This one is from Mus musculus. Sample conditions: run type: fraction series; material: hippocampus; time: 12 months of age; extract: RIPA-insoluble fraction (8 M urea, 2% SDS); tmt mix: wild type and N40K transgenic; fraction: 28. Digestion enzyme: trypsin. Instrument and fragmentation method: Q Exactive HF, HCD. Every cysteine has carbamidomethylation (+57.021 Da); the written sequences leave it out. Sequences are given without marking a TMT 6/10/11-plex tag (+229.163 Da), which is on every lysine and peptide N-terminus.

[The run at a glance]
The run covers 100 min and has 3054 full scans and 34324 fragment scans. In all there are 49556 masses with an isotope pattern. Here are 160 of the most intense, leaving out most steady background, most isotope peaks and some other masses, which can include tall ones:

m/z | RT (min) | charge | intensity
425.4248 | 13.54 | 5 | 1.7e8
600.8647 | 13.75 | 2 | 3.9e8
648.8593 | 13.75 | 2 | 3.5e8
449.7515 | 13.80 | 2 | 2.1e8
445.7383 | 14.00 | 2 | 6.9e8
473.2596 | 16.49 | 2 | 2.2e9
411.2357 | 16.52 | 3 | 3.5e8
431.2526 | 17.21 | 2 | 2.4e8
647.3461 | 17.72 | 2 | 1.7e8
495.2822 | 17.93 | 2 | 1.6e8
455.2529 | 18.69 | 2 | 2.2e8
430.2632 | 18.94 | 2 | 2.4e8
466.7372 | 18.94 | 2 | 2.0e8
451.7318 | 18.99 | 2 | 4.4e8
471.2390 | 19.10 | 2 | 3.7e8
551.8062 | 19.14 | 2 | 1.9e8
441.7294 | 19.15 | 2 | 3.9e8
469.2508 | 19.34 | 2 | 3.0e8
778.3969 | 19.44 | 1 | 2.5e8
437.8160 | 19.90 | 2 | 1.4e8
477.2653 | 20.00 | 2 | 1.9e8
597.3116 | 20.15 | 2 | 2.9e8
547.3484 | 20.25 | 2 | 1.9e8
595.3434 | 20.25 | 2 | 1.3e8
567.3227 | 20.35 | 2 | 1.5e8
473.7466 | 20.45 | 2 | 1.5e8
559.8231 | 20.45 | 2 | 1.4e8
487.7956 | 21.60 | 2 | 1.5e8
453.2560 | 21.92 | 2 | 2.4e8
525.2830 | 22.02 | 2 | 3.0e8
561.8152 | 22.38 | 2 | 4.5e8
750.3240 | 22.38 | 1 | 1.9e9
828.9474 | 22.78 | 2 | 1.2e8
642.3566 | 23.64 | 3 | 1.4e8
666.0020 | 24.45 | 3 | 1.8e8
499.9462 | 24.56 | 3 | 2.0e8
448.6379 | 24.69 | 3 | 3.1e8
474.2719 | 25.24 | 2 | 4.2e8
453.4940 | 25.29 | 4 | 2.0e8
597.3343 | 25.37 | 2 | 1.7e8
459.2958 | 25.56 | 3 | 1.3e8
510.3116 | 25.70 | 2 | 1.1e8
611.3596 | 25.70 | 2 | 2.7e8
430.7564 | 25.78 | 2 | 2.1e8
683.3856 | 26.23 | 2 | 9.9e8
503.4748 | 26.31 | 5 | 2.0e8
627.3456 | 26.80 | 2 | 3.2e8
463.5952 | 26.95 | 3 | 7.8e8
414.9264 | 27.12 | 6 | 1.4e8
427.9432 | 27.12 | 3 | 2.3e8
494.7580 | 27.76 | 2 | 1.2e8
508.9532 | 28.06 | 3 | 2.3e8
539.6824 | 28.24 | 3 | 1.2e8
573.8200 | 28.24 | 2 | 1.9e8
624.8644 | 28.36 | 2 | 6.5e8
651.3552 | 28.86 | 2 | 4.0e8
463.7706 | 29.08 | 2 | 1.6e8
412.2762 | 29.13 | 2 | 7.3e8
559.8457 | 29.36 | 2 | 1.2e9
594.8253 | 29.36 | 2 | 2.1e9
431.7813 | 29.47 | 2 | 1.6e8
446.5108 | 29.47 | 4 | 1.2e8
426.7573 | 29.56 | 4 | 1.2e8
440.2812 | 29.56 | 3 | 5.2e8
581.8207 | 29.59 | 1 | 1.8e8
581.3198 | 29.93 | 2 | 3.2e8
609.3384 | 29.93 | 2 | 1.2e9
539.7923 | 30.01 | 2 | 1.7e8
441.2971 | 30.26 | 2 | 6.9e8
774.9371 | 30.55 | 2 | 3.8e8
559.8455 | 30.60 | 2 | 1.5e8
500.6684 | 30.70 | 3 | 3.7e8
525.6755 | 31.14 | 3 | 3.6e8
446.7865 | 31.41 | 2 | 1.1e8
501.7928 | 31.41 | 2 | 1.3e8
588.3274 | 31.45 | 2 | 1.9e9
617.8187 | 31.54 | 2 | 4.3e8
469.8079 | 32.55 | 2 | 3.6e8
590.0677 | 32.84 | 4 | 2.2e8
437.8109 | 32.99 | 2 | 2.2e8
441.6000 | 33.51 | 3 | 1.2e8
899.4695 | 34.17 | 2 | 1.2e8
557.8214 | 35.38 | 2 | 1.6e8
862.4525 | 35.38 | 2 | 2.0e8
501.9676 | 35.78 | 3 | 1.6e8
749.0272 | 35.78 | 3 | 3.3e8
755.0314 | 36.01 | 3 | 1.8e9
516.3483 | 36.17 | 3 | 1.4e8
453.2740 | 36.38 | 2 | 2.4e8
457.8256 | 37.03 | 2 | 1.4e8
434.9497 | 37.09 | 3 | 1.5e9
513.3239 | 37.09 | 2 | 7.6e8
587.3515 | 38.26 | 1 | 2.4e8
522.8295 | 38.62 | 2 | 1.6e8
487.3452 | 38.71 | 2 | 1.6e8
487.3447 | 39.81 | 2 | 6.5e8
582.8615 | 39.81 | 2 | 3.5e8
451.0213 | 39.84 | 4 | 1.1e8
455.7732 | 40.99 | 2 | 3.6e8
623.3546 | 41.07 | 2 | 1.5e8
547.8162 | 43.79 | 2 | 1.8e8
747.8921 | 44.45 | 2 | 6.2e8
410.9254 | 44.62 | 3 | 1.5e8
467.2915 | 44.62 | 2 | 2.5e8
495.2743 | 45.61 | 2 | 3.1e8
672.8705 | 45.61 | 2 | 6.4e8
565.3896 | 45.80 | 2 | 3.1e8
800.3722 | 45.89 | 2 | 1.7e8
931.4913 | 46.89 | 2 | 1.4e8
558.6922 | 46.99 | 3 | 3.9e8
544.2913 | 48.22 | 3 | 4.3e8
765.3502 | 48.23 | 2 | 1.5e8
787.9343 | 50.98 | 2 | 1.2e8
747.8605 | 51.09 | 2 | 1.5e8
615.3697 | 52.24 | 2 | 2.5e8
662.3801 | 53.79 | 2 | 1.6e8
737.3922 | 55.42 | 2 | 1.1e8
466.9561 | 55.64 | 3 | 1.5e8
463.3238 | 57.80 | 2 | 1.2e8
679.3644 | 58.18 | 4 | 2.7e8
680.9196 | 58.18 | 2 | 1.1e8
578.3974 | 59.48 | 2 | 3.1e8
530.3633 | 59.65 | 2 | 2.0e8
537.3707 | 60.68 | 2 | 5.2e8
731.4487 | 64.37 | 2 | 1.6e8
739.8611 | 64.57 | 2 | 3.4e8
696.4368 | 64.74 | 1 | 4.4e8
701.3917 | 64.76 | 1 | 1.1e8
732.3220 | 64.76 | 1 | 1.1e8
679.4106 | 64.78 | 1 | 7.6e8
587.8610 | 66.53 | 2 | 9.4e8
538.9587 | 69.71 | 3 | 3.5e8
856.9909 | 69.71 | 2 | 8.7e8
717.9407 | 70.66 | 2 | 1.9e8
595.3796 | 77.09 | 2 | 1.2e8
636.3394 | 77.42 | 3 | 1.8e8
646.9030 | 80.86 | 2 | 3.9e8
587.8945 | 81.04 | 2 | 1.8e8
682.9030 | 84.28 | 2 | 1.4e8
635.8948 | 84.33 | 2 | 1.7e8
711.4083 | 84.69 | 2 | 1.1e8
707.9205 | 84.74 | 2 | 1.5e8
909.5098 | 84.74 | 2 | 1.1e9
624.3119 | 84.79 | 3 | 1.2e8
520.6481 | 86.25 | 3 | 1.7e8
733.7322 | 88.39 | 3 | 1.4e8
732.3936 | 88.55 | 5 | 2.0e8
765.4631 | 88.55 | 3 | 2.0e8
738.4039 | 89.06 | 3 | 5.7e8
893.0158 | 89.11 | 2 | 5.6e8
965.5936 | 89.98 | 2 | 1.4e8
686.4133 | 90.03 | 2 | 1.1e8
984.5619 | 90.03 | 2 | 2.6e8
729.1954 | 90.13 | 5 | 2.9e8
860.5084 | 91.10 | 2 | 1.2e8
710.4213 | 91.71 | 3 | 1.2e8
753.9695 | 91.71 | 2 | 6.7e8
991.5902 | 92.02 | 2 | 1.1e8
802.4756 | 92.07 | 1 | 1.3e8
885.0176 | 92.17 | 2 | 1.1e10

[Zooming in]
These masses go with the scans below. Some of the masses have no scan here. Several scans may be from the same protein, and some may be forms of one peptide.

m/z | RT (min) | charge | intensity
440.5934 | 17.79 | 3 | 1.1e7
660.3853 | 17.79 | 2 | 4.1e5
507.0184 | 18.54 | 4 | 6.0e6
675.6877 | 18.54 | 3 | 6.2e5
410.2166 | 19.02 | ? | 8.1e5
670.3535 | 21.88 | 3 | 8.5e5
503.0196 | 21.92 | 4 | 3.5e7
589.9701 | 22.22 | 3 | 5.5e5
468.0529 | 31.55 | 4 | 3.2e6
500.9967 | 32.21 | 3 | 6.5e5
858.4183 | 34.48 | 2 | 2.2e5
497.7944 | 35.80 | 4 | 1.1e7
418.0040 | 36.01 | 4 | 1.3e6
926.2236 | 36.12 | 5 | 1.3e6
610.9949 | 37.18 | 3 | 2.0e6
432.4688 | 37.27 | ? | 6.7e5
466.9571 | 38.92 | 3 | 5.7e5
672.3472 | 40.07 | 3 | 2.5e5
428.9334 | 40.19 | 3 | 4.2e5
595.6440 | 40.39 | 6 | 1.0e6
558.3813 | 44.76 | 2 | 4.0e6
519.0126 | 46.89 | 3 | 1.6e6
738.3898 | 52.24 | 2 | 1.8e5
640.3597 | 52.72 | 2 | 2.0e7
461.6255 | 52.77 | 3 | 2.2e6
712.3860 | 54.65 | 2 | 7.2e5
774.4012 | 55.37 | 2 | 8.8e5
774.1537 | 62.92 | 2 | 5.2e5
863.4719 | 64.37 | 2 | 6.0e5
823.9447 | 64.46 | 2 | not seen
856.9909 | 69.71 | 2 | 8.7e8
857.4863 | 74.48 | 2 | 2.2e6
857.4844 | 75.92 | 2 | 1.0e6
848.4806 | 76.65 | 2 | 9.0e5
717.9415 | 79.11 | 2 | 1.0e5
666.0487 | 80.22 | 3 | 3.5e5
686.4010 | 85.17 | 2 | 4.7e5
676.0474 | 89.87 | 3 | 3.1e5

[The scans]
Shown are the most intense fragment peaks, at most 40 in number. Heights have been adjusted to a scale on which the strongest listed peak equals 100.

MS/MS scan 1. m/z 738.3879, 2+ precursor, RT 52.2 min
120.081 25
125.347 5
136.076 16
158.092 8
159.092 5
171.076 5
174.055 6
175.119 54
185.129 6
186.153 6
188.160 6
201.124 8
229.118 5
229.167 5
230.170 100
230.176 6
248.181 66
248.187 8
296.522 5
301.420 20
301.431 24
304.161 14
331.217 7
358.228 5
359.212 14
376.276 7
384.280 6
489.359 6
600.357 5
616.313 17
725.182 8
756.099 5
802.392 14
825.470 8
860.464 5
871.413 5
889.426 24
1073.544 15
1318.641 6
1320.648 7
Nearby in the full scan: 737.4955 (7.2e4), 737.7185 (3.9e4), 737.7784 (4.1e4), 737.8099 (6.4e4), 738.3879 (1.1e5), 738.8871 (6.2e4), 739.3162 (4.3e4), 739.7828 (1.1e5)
Marked peaks: 158.092 y1-NH3 | 159.092 W immonium | 175.119 y1 | 230.170 cleaved tag | 304.161 y2 | 331.217 a1 | 359.212 b1 | 616.313 b3 | 802.392 b4 | 860.464 y7 | 871.413 b5-H2O | 889.426 b5 | 1073.544 b7
ID: EQEWSLAVER (confidence 99%)
Source protein: Inositol polyphosphate 5-phosphatase OCRL (Ocrl, Q6NVF0)

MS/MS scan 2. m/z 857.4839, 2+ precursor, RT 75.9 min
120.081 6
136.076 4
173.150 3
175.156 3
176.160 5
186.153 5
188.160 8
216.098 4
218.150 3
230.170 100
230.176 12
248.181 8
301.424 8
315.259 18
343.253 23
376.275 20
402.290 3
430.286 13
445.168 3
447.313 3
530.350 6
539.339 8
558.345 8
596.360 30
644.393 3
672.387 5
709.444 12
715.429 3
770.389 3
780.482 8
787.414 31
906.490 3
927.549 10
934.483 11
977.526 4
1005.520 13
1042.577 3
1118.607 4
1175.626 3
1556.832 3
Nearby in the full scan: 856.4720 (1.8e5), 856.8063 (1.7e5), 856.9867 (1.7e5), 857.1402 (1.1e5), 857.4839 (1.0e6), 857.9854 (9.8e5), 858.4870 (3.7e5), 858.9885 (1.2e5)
Marked peaks: 120.081 F immonium | 136.076 Y immonium | 216.098 internal SQ | 230.170 cleaved tag | 315.259 a1 | 343.253 b1 | 376.275 y1 | 402.290 a2 | 430.286 b2 | 445.168 internal SQNN(deam) | 530.350 a3 | 539.339 y2 | 558.345 b3 | 596.360 y3 | 644.393 a4 | 672.387 b4 | 709.444 y4 | 770.389 b5-NH3 | 780.482 y5 | 787.414 b5 | 906.490 a6 | 927.549 y6 | 934.483 b6 | 977.526 a7 | 1005.520 b7 | 1042.577 y7 | 1118.607 b8 | 1175.626 b9
ID: LSQNN(deam)FALGYK (confidence 99%)
Source protein: Non-selective voltage-gated ion channel VDAC3 (Vdac3, Q60931)

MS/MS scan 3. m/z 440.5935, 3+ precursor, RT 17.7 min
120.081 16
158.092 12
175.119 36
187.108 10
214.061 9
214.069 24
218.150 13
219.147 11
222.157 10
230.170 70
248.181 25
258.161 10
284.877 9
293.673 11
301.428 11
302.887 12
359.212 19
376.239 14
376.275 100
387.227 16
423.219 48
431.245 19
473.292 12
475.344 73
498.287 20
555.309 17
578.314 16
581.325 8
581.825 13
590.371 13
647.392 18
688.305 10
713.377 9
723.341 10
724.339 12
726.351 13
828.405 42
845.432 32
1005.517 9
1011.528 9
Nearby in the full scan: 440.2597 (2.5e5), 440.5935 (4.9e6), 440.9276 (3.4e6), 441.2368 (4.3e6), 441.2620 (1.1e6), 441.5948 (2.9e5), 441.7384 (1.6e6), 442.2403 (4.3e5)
Marked peaks: 230.170 cleaved tag | 258.161 b2++ | 359.212 b1 | 376.275 y1 | 423.219 b6++ | 475.344 y2 | 498.287 b2-NH3 | 555.309 b3-NH3 | 590.371 y3 | 647.392 y4 | 713.377 b5-NH3 | 828.405 b6-NH3 | 845.432 b6
ID: ERGTGDVK (confidence 99%)
Source protein: Ran-specific GTPase-activating protein (Ranbp1, P34022)

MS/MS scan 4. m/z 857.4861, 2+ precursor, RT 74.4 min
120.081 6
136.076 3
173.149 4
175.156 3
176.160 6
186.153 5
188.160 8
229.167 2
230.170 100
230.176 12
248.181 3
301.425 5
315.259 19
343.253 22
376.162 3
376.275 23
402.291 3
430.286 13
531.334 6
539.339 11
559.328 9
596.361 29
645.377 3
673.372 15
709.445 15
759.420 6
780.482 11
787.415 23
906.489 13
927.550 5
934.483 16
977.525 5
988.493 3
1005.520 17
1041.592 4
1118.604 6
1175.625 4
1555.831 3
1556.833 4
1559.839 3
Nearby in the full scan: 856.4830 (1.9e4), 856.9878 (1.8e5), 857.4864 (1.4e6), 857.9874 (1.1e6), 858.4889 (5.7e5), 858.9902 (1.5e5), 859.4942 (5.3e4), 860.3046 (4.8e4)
Same precursor as scan 2, but 2 min earlier. A modification may sit on another residue here, which would move the fragments between the two sites. The peaks in common include scan 2's b8, b9, y1, y2, y3, y4, y5 and y6.
Marked peaks: 120.081 F immonium | 136.076 Y immonium | 230.170 cleaved tag | 315.259 a1 | 343.253 b1 | 376.162 internal NNF | 376.275 y1 | 402.291 a2 | 430.286 b2 | 531.334 a3 | 539.339 y2 | 559.328 b3 | 596.361 y3 | 645.377 a4 | 673.372 b4 | 709.445 y4 | 759.420 a5 | 780.482 y5 | 787.415 b5 | 906.489 a6 | 927.550 y6 | 934.483 b6 | 977.525 a7 | 988.493 b7-NH3 | 1005.520 b7 | 1041.592 y7 | 1118.604 b8 | 1175.625 b9
ID: LSQ(deam)NNFALGYK (confidence 90%); LSQN(deam)NFALGYK (confidence 5%)
The fragments leave the site open.
Source protein: Non-selective voltage-gated ion channel VDAC3 (Vdac3, Q60931)

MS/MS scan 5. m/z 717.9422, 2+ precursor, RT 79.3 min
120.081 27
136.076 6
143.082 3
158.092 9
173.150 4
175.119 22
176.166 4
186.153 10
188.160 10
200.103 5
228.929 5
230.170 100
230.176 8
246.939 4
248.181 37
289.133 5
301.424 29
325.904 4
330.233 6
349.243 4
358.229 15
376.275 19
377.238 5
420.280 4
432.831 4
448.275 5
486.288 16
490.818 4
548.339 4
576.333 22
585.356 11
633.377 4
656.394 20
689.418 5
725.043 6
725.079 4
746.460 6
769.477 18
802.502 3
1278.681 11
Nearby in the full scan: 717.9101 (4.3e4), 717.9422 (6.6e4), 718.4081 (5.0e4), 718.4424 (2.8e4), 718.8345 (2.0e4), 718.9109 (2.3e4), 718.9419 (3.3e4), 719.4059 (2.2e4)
Marked peaks: 120.081 F immonium | 230.170 cleaved tag | 349.243 a1 | 376.275 y1 | 377.238 b1 | 420.280 a2 | 448.275 b2 | 548.339 a3 | 576.333 b3 | 633.377 y3 | 689.418 b4 | 746.460 y4 | 802.502 b5
ID: FAQLIQEK (confidence 99%)
Source protein: A-kinase anchor protein 9 (Akap9, Q70FJ1)

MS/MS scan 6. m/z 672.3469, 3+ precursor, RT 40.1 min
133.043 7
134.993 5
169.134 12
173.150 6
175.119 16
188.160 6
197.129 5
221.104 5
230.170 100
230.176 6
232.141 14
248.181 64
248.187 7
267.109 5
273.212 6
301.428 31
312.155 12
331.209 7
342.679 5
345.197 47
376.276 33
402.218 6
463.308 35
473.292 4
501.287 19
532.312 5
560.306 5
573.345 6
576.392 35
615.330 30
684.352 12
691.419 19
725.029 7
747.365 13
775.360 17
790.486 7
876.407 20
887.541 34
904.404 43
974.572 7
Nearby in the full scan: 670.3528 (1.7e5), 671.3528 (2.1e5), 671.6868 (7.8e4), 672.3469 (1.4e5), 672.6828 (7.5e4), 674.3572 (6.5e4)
Marked peaks: 133.043 C(cam) immonium | 169.134 internal PV-CO | 197.129 internal PV | 230.170 cleaved tag | 267.109 internal EH | 312.155 internal PVD | 345.197 b1 | 376.276 y1 | 402.218 b2 | 463.308 y2 | 473.292 a3 | 501.287 b3 | 576.392 y3 | 615.330 b4 | 691.419 y4 | 747.365 a5 | 775.360 b5 | 790.486 y5 | 876.407 a6 | 887.541 y6 | 904.404 b6 | 974.572 y7
ID: N(deam)GVNCEHSPVDLSK (confidence 99%)
Source protein: Electroneutral sodium bicarbonate exchanger 1 (Slc4a8, Q8JZR6)

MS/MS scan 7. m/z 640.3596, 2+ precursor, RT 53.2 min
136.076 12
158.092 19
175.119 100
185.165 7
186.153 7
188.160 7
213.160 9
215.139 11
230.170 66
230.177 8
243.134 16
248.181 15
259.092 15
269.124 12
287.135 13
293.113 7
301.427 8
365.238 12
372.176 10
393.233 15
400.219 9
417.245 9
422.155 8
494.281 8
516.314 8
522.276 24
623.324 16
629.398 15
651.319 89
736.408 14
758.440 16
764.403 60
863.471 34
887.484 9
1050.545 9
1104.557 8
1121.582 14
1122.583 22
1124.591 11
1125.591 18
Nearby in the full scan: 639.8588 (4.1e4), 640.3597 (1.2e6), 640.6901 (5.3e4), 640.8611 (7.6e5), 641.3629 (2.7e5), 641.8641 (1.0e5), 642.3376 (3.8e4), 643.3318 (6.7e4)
Marked peaks: 136.076 Y immonium | 158.092 y1-NH3 | 175.119 y1 | 185.165 internal IV-CO | 213.160 internal IV | 215.139 internal EI-CO | 230.170 cleaved tag | 243.134 internal EI | 259.092 internal EE | 287.135 y2-NH3 | 365.238 a1 | 372.176 internal EEI | 393.233 b1 | 400.219 y3-NH3 | 417.245 y3 | 494.281 a2 | 516.314 y4 | 522.276 b2 | 623.324 a3 | 629.398 y5 | 651.319 b3 | 736.408 a4 | 758.440 y6 | 764.403 b4 | 863.471 b5 | 887.484 y7
ID: YEEIVLER (confidence 99%)
Source protein: Disks large homolog 3 (Dlg3, P70175)

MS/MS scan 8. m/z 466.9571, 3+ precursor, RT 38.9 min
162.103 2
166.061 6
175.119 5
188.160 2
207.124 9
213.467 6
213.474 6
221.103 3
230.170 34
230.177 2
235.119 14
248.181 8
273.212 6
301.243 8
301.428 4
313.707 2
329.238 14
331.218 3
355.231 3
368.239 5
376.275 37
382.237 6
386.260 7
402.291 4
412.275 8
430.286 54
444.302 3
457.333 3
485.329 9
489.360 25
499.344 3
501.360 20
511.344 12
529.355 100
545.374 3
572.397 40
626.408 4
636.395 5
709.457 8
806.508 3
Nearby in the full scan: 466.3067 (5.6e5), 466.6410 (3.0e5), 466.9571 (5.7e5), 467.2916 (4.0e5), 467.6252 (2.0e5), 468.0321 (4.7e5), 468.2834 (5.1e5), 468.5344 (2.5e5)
Marked peaks: 207.124 internal PH-CO | 230.170 cleaved tag | 235.119 internal PH | 301.243 a1 | 329.238 b1 | 376.275 y1 | 382.237 b5++ | 402.291 a2 | 412.275 b2-H2O | 430.286 b2 | 489.360 y2 | 501.360 a3 | 511.344 b3-H2O | 529.355 b3 | 572.397 y3-CH4SO | 626.408 b4 | 636.395 y3 | 709.457 y4-CH4SO | 806.508 y5-CH4SO
ID: VTVPHM(ox)IK (confidence 99%)
Source protein: Ras-specific guanine nucleotide-releasing factor 2 (Rasgrf2, P70392)

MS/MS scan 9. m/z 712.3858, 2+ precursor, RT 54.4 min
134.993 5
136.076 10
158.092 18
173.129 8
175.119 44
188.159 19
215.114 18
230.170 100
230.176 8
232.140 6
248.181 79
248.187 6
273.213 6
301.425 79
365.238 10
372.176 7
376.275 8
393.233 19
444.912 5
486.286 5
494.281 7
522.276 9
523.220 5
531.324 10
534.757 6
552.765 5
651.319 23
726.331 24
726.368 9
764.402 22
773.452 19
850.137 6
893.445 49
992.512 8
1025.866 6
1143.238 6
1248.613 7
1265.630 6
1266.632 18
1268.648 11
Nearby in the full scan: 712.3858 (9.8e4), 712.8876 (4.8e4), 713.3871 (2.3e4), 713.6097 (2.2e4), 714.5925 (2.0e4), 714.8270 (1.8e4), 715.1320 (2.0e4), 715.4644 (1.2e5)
Marked peaks: 136.076 Y immonium | 158.092 y1-NH3 | 175.119 y1 | 215.114 y2-NH3 | 230.170 cleaved tag | 232.140 y2 | 365.238 a1 | 372.176 internal EEL | 393.233 b1 | 494.281 a2 | 522.276 b2 | 531.324 y5 | 651.319 b3 | 764.402 b4 | 773.452 y7 | 893.445 b5 | 992.512 b6
ID: YEELQ(deam)VTVGR (confidence 99%)
Source protein: Keratin, type II cytoskeletal 2 epidermal (KRT2, P35908, Homo sapiens) (or a close relative), a common contaminant

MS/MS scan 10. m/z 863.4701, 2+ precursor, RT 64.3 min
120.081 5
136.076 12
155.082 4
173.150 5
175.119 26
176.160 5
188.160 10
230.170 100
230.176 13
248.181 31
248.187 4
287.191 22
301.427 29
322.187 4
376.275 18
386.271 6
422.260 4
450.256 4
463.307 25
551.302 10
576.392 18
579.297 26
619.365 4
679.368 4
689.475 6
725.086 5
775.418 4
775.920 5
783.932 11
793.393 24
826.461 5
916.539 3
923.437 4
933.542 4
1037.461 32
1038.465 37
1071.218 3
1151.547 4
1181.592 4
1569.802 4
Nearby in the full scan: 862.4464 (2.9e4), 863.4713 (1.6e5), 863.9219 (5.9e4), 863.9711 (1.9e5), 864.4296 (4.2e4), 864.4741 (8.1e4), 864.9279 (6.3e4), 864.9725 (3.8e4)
Marked peaks: 136.076 Y immonium | 230.170 cleaved tag | 287.191 b1 | 376.275 y1 | 422.260 a2 | 450.256 b2 | 463.307 y2 | 551.302 a3 | 576.392 y3 | 579.297 b3 | 689.475 y4 | 793.393 b5 | 933.542 y6 | 1037.461 b7 | 1038.465 b7 isotope
ID: GYEVDEDIISK (confidence 99%)
Source protein: Torsin-1A (Tor1a, Q9ER39)

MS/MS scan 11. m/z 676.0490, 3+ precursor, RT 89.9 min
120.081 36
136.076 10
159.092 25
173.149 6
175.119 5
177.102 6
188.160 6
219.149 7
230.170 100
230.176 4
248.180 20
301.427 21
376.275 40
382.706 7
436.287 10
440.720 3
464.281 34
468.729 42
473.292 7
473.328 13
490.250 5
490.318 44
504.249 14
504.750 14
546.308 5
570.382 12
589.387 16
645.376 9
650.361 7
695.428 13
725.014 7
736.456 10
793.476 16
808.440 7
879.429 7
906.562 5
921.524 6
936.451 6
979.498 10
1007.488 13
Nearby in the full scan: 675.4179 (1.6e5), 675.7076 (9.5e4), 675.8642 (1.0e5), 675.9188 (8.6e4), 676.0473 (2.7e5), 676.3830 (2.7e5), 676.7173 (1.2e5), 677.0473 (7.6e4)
Marked peaks: 120.081 F immonium | 159.092 W immonium | 230.170 cleaved tag | 376.275 y1 | 382.706 b4++ | 436.287 a2 | 464.281 b2 | 468.729 b6++ | 473.292 y2-NH3 | 490.318 y2 | 504.249 b7++ | 504.750 b7++ isotope | 589.387 y3 | 650.361 b3 | 736.456 y4 | 793.476 y5 | 879.429 b5 | 906.562 y6 | 936.451 b6 | 979.498 a7 | 1007.488 b7
ID: PHWNDGAILGFVNK (confidence 99%)
Source protein: Signal transducer and activator of transcription 5A (Stat5a, P42230) (or a close relative)

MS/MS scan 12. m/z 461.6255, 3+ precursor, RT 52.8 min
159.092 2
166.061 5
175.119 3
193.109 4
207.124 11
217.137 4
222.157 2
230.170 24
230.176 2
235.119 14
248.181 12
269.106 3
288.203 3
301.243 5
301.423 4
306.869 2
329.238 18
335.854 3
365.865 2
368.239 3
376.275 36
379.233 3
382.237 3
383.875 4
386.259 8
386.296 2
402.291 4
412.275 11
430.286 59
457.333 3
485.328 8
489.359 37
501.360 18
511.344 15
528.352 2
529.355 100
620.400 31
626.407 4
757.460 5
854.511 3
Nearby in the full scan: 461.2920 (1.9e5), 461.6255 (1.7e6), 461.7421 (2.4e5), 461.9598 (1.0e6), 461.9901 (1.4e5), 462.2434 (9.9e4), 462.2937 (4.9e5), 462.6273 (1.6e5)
Against scan 8, the neutral mass is about 15.99 Da lighter. The peaks in common include that scan's b1, b2, b3, b4, b5++, y1 and y2. Shifted by that mass: that scan's y3 to 620.400.
Marked peaks: 207.124 internal PH-CO | 230.170 cleaved tag | 235.119 internal PH | 269.106 internal HM | 301.243 a1 | 329.238 b1 | 376.275 y1 | 379.233 y4++ | 382.237 b5++ | 402.291 a2 | 412.275 b2-H2O | 430.286 b2 | 489.359 y2 | 501.360 a3 | 511.344 b3-H2O | 529.355 b3 | 620.400 y3 | 626.407 b4 | 757.460 y4 | 854.511 y5
ID: VTVPHMIK (confidence 99%)
Source protein: Ras-specific guanine nucleotide-releasing factor 2 (Rasgrf2, P70392)

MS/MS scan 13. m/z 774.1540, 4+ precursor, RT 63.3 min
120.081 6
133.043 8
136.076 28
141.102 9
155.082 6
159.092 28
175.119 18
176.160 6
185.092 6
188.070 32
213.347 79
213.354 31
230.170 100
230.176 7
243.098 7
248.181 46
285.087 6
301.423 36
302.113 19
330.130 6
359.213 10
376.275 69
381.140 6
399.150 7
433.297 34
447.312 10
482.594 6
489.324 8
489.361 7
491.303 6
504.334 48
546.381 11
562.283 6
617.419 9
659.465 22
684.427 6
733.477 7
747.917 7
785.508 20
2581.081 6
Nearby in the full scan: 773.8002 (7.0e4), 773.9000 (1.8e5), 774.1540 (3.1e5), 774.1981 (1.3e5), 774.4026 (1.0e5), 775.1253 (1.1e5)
Marked peaks: nothing assigned
ID: not identified

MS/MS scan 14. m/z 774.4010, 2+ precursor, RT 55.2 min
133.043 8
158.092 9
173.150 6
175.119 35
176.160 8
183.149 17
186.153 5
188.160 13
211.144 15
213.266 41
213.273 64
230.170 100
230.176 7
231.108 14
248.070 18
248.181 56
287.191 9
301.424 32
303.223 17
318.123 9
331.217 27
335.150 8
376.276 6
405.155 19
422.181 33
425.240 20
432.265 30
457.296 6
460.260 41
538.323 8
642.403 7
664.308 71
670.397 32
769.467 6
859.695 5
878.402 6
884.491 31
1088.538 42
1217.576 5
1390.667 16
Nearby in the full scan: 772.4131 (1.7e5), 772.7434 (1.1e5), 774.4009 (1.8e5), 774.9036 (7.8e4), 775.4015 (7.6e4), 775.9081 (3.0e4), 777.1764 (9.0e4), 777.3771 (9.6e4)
Marked peaks: 133.043 C(cam) immonium | 158.092 y1-NH3 | 175.119 y1 | 183.149 internal PL-CO | 211.144 internal PL | 230.170 cleaved tag | 248.070 internal SC | 303.223 a1 | 318.123 y2-NH3 | 331.217 b1 | 335.150 y2 | 405.155 y3-NH3 | 422.181 y3 | 425.240 internal PLVD | 432.265 a2 | 460.260 b2 | 538.323 internal PLVDL | 642.403 a4 | 664.308 y5 | 670.397 b4 | 769.467 b5 | 878.402 y7 | 884.491 b6 | 1088.538 y9 | 1217.576 y10
ID: TEPLVDLESCR (confidence 99%)
Source protein: Protein unc-80 homolog (Unc80, Q8BLN6)

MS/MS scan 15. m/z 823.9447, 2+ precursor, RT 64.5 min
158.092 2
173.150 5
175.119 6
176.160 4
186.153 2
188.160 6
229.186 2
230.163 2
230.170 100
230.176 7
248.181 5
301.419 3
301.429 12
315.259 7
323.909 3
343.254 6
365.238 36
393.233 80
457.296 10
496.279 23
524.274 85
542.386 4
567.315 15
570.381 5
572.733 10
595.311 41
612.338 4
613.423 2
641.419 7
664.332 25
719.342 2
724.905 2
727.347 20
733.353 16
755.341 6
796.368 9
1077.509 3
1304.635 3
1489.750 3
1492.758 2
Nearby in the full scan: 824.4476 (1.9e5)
Marked peaks: 158.092 y1-NH3 | 175.119 y1 | 230.170 cleaved tag | 315.259 a1 | 343.254 b1 | 457.296 b2 | 542.386 a3 | 570.381 b3 | 613.423 a4 | 641.419 b4 | 719.342 y7 | 1077.509 y10 | 1304.635 y12
ID: INLAWTAGSNNTR (confidence 85%); none of these (confidence 15%)
Source protein: Non-selective voltage-gated ion channel VDAC3 (Vdac3, Q60931)

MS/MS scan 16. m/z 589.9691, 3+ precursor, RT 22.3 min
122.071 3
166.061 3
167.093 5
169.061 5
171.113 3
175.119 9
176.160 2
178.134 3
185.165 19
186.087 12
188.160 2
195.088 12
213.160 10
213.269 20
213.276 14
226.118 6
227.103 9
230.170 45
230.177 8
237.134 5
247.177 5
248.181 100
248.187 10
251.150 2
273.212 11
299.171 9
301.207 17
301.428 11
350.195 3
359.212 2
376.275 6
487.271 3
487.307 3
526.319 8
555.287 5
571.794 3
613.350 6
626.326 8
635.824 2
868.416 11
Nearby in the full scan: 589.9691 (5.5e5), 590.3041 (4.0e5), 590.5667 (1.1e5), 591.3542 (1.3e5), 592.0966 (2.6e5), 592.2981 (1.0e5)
Marked peaks: 227.103 y2-H2O | 230.170 cleaved tag | 273.212 a1 | 301.207 b1 | 526.319 b3 | 555.287 y5 | 571.794 b8++ | 613.350 b4 | 626.326 y6 | 635.824 b10++
ID: APQSM(ox)RPEAGPREP (confidence 90%)
Source protein: von Willebrand factor A domain-containing protein 1 (Vwa1, Q8R2Z5)

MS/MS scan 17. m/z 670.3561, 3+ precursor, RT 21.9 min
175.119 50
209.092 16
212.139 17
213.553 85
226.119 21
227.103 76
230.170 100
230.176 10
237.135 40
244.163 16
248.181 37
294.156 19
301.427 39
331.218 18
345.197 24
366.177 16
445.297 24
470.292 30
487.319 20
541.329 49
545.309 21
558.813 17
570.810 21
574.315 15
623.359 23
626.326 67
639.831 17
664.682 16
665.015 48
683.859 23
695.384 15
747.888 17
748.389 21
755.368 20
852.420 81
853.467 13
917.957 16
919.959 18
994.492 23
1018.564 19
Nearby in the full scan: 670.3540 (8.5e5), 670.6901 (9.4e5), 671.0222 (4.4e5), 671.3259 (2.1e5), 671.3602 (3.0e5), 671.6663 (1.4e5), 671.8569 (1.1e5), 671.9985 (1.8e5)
Marked peaks: 226.119 internal AGP | 227.103 y2-H2O | 230.170 cleaved tag | 244.163 b2++ | 331.218 b1 | 470.292 b2-NH3 | 487.319 b2 | 541.329 b3-NH3 | 570.810 b8-NH3++ | 626.326 y6 | 664.682 p-NH3+++ | 683.859 b10-NH3++ | 747.888 b12-NH3++ | 748.389 b12-NH3++ isotope | 755.368 y7 | 852.420 y8 | 853.467 b6-NH3
ID: TRAPQSMRPEAGPREP (confidence 90%)
Source protein: von Willebrand factor A domain-containing protein 1 (Vwa1, Q8R2Z5)

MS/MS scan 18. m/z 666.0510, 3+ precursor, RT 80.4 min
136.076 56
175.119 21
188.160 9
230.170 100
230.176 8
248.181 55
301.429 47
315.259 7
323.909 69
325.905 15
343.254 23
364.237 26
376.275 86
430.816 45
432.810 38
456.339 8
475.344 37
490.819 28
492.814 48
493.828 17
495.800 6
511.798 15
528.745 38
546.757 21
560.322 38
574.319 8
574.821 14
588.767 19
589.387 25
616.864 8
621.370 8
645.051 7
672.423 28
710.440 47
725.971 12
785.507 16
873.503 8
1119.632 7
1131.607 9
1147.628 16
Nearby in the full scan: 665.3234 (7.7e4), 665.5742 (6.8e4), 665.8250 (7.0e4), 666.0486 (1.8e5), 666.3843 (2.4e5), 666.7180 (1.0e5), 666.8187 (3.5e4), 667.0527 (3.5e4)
Marked peaks: 136.076 Y immonium | 230.170 cleaved tag | 315.259 a1 | 343.254 b1 | 364.237 b4++ | 376.275 y1 | 456.339 b2 | 475.344 y2 | 574.319 b7++ | 589.387 y3 | 672.423 y4-CH4SO | 710.440 b4-NH3 | 785.507 y5-CH4SO | 873.503 b5-NH3 | 1119.632 a7 | 1147.628 b7
ID: LLRDYQELM(ox)NVK (confidence 99%)
Source protein: Keratin, type II cytoskeletal 2 epidermal (KRT2, P35908, Homo sapiens) (or a close relative), a common contaminant

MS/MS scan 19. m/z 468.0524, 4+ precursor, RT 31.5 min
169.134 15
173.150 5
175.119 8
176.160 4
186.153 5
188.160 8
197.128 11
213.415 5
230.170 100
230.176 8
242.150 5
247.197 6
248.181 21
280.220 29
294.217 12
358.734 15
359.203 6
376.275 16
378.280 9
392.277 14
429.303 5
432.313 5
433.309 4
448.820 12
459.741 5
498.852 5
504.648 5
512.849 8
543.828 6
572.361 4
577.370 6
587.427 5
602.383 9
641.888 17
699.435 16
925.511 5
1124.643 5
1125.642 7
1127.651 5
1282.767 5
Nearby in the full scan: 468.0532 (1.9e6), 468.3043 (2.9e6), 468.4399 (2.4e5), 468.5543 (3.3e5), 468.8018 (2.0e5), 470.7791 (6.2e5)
Marked peaks: 230.170 cleaved tag | 294.217 b1++ | 358.734 y4++ | 376.275 y1 | 392.277 b3++ | 448.820 b4++ | 512.849 b5++ | 543.828 y7++ | 577.370 b6++ | 587.427 b1 | 602.383 y3-NH3 | 641.888 y9++ | 699.435 y4-NH3 | 1282.767 y9
ID: KPVLQEPSRK (confidence 99%)
Source protein: RNA-binding protein 34 (Rbm34, Q8C5L7)

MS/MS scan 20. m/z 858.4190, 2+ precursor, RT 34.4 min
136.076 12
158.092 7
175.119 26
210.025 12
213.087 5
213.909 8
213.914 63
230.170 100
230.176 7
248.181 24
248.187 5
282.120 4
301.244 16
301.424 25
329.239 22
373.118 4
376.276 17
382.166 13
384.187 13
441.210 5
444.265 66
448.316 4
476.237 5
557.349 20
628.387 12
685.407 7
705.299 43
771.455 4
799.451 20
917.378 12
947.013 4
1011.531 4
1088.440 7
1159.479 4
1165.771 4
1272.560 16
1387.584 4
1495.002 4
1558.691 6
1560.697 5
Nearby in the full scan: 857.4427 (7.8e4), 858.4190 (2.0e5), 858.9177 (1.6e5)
Marked peaks: 158.092 y1-NH3 | 175.119 y1 | 213.087 internal PD | 230.170 cleaved tag | 301.244 a1 | 329.239 b1 | 373.118 internal PDC | 384.187 y3-NH3 | 441.210 y4-NH3 | 444.265 b2 | 557.349 b3 | 628.387 b4 | 685.407 b5 | 705.299 y6 | 771.455 a6 | 799.451 b6 | 917.378 y8 | 1011.531 b8 | 1088.440 y10 | 1159.479 y11 | 1272.560 y12 | 1387.584 y13
ID: VDLAGNPDCSGPER (confidence 99%)
Source protein: A-kinase anchor protein 9 (Akap9, Q70FJ1)

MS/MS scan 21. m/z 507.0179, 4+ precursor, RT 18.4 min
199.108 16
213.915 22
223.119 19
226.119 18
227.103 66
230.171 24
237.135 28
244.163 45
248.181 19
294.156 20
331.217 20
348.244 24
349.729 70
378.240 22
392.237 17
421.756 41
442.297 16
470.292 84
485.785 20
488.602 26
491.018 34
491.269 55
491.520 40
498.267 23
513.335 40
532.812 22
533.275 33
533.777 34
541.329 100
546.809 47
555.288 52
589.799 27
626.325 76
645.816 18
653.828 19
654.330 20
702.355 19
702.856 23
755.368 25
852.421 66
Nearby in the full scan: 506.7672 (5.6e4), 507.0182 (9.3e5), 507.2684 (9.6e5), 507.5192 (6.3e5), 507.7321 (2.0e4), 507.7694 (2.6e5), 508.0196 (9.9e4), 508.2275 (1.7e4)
Against scan 17, this peptide measures about 16.00 Da heavier. Recurring here: scan 17's b1, b2++, y6, y7 and y8.
Marked peaks: 226.119 internal PQ | 227.103 y2-H2O | 230.171 cleaved tag | 244.163 b2++ | 331.217 b1 | 392.237 b5++ | 470.292 b2-NH3 | 491.018 p-CH4SO++++ | 491.269 p-CH4SO++++ isotope | 491.520 p-CH4SO++++ 2nd isotope | 498.267 y4 | 541.329 b3-NH3 | 555.288 y5 | 626.325 y6 | 755.368 y7 | 852.421 y8
ID: TRAPQSM(ox)RPEAGPREP (confidence 99%)
Source protein: von Willebrand factor A domain-containing protein 1 (Vwa1, Q8R2Z5)

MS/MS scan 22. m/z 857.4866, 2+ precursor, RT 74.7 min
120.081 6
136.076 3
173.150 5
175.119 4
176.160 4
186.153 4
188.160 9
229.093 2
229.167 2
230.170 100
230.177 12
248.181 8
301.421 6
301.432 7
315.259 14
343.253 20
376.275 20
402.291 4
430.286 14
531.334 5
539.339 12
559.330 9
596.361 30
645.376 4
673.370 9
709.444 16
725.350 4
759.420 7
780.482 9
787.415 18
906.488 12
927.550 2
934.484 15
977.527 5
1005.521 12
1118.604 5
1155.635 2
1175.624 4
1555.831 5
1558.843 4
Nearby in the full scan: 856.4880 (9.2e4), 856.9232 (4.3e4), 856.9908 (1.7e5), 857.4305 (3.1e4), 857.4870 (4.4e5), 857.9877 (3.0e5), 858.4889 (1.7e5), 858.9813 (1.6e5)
The same precursor as scan 4 and at about the same time. The peaks in common include scan 4's b8, b9, y1, y2, y3, y4, y5 and y6.
Marked peaks: 120.081 F immonium | 136.076 Y immonium | 229.093 internal NN | 230.170 cleaved tag | 315.259 a1 | 343.253 b1 | 376.275 y1 | 402.291 a2 | 430.286 b2 | 531.334 a3 | 539.339 y2 | 559.330 b3 | 596.361 y3 | 645.376 a4 | 673.370 b4 | 709.444 y4 | 759.420 a5 | 780.482 y5 | 787.415 b5 | 906.488 a6 | 927.550 y6 | 934.484 b6 | 977.527 a7 | 1005.521 b7 | 1118.604 b8 | 1155.635 y8 | 1175.624 b9
ID: LSQ(deam)NNFALGYK (confidence 98%)
Source protein: Non-selective voltage-gated ion channel VDAC3 (Vdac3, Q60931)

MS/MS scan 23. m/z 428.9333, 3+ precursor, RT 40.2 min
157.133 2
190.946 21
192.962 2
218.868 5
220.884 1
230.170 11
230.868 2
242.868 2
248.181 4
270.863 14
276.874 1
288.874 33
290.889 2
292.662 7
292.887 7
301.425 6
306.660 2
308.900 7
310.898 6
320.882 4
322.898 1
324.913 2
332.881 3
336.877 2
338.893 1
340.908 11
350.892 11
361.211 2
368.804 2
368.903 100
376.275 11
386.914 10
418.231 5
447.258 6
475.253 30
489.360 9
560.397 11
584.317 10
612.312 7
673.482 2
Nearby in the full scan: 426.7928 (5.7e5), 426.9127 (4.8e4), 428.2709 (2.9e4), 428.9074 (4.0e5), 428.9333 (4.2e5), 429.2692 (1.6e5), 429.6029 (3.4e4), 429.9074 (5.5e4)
Marked peaks: 230.170 cleaved tag | 306.660 b4++ | 361.211 b1 | 376.275 y1 | 418.231 b2 | 447.258 a3 | 475.253 b3 | 489.360 y2 | 560.397 y3 | 584.317 a4 | 612.312 b4 | 673.482 y4
ID: MGGHLALK (confidence 99%)
Source protein: A-kinase anchor protein 9 (Akap9, Q70FJ1)

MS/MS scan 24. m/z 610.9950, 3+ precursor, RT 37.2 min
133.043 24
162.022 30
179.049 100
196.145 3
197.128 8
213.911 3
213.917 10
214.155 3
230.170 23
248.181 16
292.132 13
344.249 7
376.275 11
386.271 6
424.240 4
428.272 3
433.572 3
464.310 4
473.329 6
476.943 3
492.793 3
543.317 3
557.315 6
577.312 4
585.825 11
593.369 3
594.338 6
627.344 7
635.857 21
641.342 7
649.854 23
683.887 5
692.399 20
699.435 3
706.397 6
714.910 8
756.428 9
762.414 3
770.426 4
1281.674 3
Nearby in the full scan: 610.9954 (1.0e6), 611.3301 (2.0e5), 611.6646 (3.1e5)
Marked peaks: nothing assigned
ID: none found

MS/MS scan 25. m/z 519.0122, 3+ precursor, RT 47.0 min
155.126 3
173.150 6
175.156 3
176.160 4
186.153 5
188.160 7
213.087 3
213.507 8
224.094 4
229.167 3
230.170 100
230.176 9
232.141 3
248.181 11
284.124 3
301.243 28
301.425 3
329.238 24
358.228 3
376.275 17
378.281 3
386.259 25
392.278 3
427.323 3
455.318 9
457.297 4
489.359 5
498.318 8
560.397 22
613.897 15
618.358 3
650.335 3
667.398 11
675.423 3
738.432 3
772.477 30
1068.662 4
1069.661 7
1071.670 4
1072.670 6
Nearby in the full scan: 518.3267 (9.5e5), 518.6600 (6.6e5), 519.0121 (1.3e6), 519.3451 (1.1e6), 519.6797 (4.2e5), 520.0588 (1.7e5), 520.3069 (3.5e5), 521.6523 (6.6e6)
Marked peaks: 230.170 cleaved tag | 284.124 internal PDA | 301.243 a1 | 329.238 b1 | 376.275 y1 | 392.278 b3++ | 489.359 y2 | 498.318 b5++ | 560.397 y3 | 613.897 y7++ | 667.398 internal PKPD | 675.423 y4 | 738.432 internal PKPDA | 772.477 y5
ID: VPKPDALK (confidence 99%)
Source protein: Protein PRRC2A (Prrc2a, Q7TSC1)

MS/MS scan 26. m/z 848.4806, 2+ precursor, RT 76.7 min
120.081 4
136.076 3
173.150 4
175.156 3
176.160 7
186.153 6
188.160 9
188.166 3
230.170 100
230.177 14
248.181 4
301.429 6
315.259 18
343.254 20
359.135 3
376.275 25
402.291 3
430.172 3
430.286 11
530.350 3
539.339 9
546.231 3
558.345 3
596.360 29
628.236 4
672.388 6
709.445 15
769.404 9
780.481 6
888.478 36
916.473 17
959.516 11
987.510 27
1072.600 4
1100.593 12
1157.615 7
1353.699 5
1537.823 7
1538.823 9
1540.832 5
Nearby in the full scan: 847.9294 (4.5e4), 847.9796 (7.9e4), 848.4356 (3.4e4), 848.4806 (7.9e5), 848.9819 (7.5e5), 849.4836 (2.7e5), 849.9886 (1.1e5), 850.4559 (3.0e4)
Relative to scan 2, this peptide measures about 18.01 Da lighter. Shared peaks include that scan's b2, b3, b4, y1, y2, y3, y4 and y5. Moved by the same mass: scan 2's b5 to 769.404, b6 to 916.473, b7 to 987.510, b8 to 1100.593, b9 to 1157.615.
Marked peaks: 120.081 F immonium | 136.076 Y immonium | 230.170 cleaved tag | 315.259 a1 | 343.254 b1 | 359.135 internal NN(-nh3)F | 376.275 y1 | 402.291 a2 | 430.172 internal NN(-nh3)FA | 430.286 b2 | 530.350 a3 | 539.339 y2 | 558.345 b3 | 596.360 y3 | 672.388 b4 | 709.445 y4 | 769.404 b5 | 780.481 y5 | 888.478 a6 | 916.473 b6 | 959.516 a7 | 987.510 b7 | 1072.600 a8 | 1100.593 b8 | 1157.615 b9 | 1353.699 y10
ID: LSQNN(-nh3)FALGYK (confidence 75%); none of these (confidence 25%)
Source protein: Non-selective voltage-gated ion channel VDAC3 (Vdac3, Q60931), if the peptide is right

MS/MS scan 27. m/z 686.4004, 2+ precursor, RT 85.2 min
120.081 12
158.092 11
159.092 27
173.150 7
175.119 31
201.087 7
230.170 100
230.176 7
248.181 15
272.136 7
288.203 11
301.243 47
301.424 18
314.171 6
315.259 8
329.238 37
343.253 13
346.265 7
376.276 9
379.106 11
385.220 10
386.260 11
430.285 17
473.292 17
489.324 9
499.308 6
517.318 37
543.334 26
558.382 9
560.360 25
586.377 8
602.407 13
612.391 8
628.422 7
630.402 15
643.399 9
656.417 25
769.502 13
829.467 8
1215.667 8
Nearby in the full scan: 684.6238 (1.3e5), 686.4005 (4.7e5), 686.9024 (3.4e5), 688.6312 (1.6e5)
Marked peaks: 158.092 y1-NH3 | 159.092 W immonium | 175.119 y1 | 230.170 cleaved tag | 272.136 y2-NH3 | 314.171 internal AEI | 315.259 a1 | 343.253 b1 | 543.334 b3 | 628.422 a4 | 656.417 b4 | 769.502 b5 | 829.467 y6
ID: LAEIIWQNR (confidence 80%); none of these (confidence 20%)
Source protein: Signal transducer and activator of transcription 5A (Stat5a, P42230) (or a close relative), if the peptide is right

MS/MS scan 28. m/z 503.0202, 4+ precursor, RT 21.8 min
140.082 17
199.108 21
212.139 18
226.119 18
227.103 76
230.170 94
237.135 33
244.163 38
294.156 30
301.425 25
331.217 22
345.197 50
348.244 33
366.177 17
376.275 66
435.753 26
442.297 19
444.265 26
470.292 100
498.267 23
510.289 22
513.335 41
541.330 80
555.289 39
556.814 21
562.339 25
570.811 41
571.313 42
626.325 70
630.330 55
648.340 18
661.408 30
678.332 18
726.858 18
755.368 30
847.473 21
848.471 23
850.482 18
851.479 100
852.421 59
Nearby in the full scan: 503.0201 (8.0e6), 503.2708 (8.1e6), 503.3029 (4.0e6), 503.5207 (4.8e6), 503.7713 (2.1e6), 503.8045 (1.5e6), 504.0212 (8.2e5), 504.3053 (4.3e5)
Same neutral mass as scan 17, at another charge and at about the same time. The peaks in common include that scan's b1, b2++, y6, y7 and y8.
Marked peaks: 226.119 internal AGP | 227.103 y2-H2O | 230.170 cleaved tag | 244.163 b2++ | 331.217 b1 | 435.753 b6++ | 470.292 b2-NH3 | 498.267 y4 | 541.330 b3-NH3 | 555.289 y5 | 570.811 b8-NH3++ | 571.313 b8-NH3++ isotope | 626.325 y6 | 755.368 y7 | 852.421 y8
ID: TRAPQSMRPEAGPREP (confidence 99%)
Source protein: von Willebrand factor A domain-containing protein 1 (Vwa1, Q8R2Z5)

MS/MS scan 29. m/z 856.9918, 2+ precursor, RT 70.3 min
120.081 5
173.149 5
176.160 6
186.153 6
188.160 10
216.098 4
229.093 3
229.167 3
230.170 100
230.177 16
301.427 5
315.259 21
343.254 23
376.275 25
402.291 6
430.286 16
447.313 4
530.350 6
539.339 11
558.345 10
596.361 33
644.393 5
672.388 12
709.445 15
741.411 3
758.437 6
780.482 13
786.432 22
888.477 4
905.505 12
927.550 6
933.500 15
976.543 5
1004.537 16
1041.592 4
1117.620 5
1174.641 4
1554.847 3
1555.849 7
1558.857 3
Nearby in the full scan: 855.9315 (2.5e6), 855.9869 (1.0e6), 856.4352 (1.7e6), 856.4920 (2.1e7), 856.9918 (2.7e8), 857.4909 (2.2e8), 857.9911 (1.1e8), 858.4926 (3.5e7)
Against scan 2, the neutral mass is about 0.98 Da lighter. The peaks in common include scan 2's b3, b4, y1, y2, y3, y4, y5 and y6. Shifted by that mass: that scan's b5 to 786.432, b6 to 933.500, b7 to 1004.537, b8 to 1117.620, b9 to 1174.641.
Marked peaks: 120.081 F immonium | 216.098 internal SQ | 229.093 internal NN | 230.170 cleaved tag | 315.259 a1 | 343.254 b1 | 376.275 y1 | 402.291 a2 | 430.286 b2 | 530.350 a3 | 539.339 y2 | 558.345 b3 | 596.361 y3 | 644.393 a4 | 672.388 b4 | 709.445 y4 | 758.437 a5 | 780.482 y5 | 786.432 b5 | 905.505 a6 | 927.550 y6 | 933.500 b6 | 976.543 a7 | 1004.537 b7 | 1041.592 y7 | 1117.620 b8 | 1174.641 b9
ID: LSQNNFALGYK (confidence 99%)
Source protein: Non-selective voltage-gated ion channel VDAC3 (Vdac3, Q60931)

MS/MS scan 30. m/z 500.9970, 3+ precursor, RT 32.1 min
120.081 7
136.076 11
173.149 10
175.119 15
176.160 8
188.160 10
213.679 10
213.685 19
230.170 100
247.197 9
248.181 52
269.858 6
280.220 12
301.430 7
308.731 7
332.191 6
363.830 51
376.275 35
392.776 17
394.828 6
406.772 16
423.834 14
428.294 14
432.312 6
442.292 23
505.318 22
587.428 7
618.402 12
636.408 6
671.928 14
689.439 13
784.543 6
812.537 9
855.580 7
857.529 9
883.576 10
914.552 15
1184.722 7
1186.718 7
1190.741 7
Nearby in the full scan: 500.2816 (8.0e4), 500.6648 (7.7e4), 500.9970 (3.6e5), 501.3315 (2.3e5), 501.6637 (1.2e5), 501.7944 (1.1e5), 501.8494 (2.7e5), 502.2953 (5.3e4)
Marked peaks: 230.170 cleaved tag | 376.275 y1 | 406.772 b4++ | 442.292 b5++ | 505.318 y2 | 618.402 y3 | 689.439 y4 | 784.543 a4 | 812.537 b4 | 855.580 a5 | 883.576 b5
ID: AGPKALEK (confidence 98%)
Source protein: A-kinase anchor protein 12 (Akap12, Q9WTQ5)

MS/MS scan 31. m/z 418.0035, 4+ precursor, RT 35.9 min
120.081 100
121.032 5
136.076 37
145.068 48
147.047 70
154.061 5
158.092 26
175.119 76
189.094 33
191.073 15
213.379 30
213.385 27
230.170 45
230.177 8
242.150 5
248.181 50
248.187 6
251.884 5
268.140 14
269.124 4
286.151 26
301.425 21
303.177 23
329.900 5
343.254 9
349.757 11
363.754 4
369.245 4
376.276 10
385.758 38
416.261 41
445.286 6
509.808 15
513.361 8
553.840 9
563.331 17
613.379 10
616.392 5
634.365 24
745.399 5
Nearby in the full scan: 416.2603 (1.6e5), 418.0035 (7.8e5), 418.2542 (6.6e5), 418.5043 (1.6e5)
Marked peaks: 120.081 F immonium | 136.076 Y immonium | 158.092 y1-NH3 | 175.119 y1 | 230.170 cleaved tag | 242.150 internal LQ | 286.151 y2-NH3 | 303.177 y2 | 363.754 b2-NH3++ | 416.261 y3 | 445.286 b3-NH3++ | 509.808 b4-NH3++ | 553.840 b5++ | 563.331 y4 | 634.365 y5 | 745.399 y6-H2O
ID: RKYEAFLQR (confidence 99%)
Source protein: Unconventional myosin-Ic (Myo1c, Q9WTI7)

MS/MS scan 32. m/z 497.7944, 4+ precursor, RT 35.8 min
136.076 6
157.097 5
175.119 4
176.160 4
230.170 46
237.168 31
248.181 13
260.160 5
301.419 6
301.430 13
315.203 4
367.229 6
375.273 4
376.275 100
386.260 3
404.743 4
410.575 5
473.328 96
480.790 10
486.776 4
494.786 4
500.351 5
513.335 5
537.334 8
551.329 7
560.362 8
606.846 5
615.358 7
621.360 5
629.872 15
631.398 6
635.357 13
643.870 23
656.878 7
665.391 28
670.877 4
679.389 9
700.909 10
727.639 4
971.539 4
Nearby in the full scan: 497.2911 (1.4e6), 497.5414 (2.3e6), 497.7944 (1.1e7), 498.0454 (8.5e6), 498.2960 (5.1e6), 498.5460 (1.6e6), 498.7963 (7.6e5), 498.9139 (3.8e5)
Marked peaks: 136.076 Y immonium | 230.170 cleaved tag | 237.168 y2++ | 376.275 y1 | 404.743 b4-NH3++ | 410.575 b7+++ | 473.328 y2 | 494.786 b5++ | 551.329 b6++ | 560.362 y3 | 606.846 b7-NH3++ | 615.358 b7++ | 631.398 y4 | 635.357 b8-NH3++ | 643.870 b8++ | 670.877 b9-NH3++ | 679.389 b9++ | 971.539 b5-NH3
ID: RRPWYIQGAASPK (confidence 99%)
Source protein: Voltage-dependent calcium channel subunit alpha-2/delta-1 (Cacna2d1, O08532)

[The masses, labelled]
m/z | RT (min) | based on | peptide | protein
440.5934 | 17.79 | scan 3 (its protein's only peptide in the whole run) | ERGTGDVK | Ranbp1 (rests on one peptide)
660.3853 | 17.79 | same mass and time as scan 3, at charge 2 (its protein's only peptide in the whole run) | ERGTGDVK | Ranbp1 (rests on one peptide)
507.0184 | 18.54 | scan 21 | TRAPQSM(ox)RPEAGPREP | Vwa1
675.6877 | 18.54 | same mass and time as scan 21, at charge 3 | TRAPQSM(ox)RPEAGPREP | Vwa1
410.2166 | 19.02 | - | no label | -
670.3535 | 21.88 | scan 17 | TRAPQSMRPEAGPREP | Vwa1
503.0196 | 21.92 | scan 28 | TRAPQSMRPEAGPREP | Vwa1
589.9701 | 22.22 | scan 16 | APQSM(ox)RPEAGPREP | Vwa1
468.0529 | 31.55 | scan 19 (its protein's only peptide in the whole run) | KPVLQEPSRK | Rbm34 (rests on one peptide)
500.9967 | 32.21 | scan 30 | AGPKALEK | Akap12
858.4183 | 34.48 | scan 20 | VDLAGNPDCSGPER | Akap9
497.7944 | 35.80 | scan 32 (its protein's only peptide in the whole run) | RRPWYIQGAASPK | Cacna2d1 (rests on one peptide)
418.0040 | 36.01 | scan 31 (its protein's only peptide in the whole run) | RKYEAFLQR | Myo1c (rests on one peptide)
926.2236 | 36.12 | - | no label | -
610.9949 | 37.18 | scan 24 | no label | -
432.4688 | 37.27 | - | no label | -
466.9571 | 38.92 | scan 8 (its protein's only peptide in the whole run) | VTVPHM(ox)IK | Rasgrf2 (rests on one peptide)
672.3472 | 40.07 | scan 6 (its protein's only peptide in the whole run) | N(deam)GVNCEHSPVDLSK | Slc4a8 (rests on one peptide)
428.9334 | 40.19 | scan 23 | MGGHLALK | Akap9
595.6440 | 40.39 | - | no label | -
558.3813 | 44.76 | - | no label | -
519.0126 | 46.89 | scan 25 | VPKPDALK | Prrc2a
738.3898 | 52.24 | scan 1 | EQEWSLAVER | Ocrl
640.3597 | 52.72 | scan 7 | YEEIVLER | Dlg3
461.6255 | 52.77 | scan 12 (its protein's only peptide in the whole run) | VTVPHMIK | Rasgrf2 (rests on one peptide)
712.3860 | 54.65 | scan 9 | YEELQ(deam)VTVGR | KRT2 of Homo sapiens (or a close relative), a contaminant
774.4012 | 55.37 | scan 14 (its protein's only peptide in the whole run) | TEPLVDLESCR | Unc80 (rests on one peptide)
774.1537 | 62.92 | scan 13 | no label | -
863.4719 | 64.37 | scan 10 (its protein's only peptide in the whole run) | GYEVDEDIISK | Tor1a (rests on one peptide)
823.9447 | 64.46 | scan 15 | INLAWTAGSNNTR | Vdac3
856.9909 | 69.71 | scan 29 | LSQNNFALGYK | Vdac3
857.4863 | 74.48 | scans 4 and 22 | LSQ(deam)NNFALGYK | Vdac3
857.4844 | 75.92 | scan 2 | LSQNN(deam)FALGYK | Vdac3
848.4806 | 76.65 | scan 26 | LSQNN(-nh3)FALGYK (uncertain) | Vdac3, if the peptide is right
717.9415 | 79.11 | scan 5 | FAQLIQEK | Akap9
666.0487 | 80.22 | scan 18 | LLRDYQELM(ox)NVK | KRT2 of Homo sapiens (or a close relative), a contaminant
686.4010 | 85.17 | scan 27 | LAEIIWQNR (uncertain) | Stat5a (or a close relative), if the peptide is right
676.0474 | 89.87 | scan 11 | PHWNDGAILGFVNK | Stat5a (or a close relative)

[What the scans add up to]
- Scans 2, 4, 15, 22 and 29: 2 peptides of Non-selective voltage-gated ion channel VDAC3 (Vdac3, Q60931). These scans cover residues 164-174 and 206-218 of its 283 residues. Scan 26 may belong here too.
- Scans 5, 20 and 23: 3 peptides of A-kinase anchor protein 9 (Akap9, Q70FJ1). These scans cover residues 66-79, 2243-2250 and 3633-3640 of its 3797 residues.
- Scans 9 and 18: 2 peptides of Keratin, type II cytoskeletal 2 epidermal (KRT2, P35908, Homo sapiens), a common contaminant. These scans cover residues 375-384 and 459-470 of its 639 residues.
- Scans 16, 17, 21 and 28: 2 peptides of von Willebrand factor A domain-containing protein 1 (Vwa1, Q8R2Z5). These scans cover residues 400-415 of its 415 residues.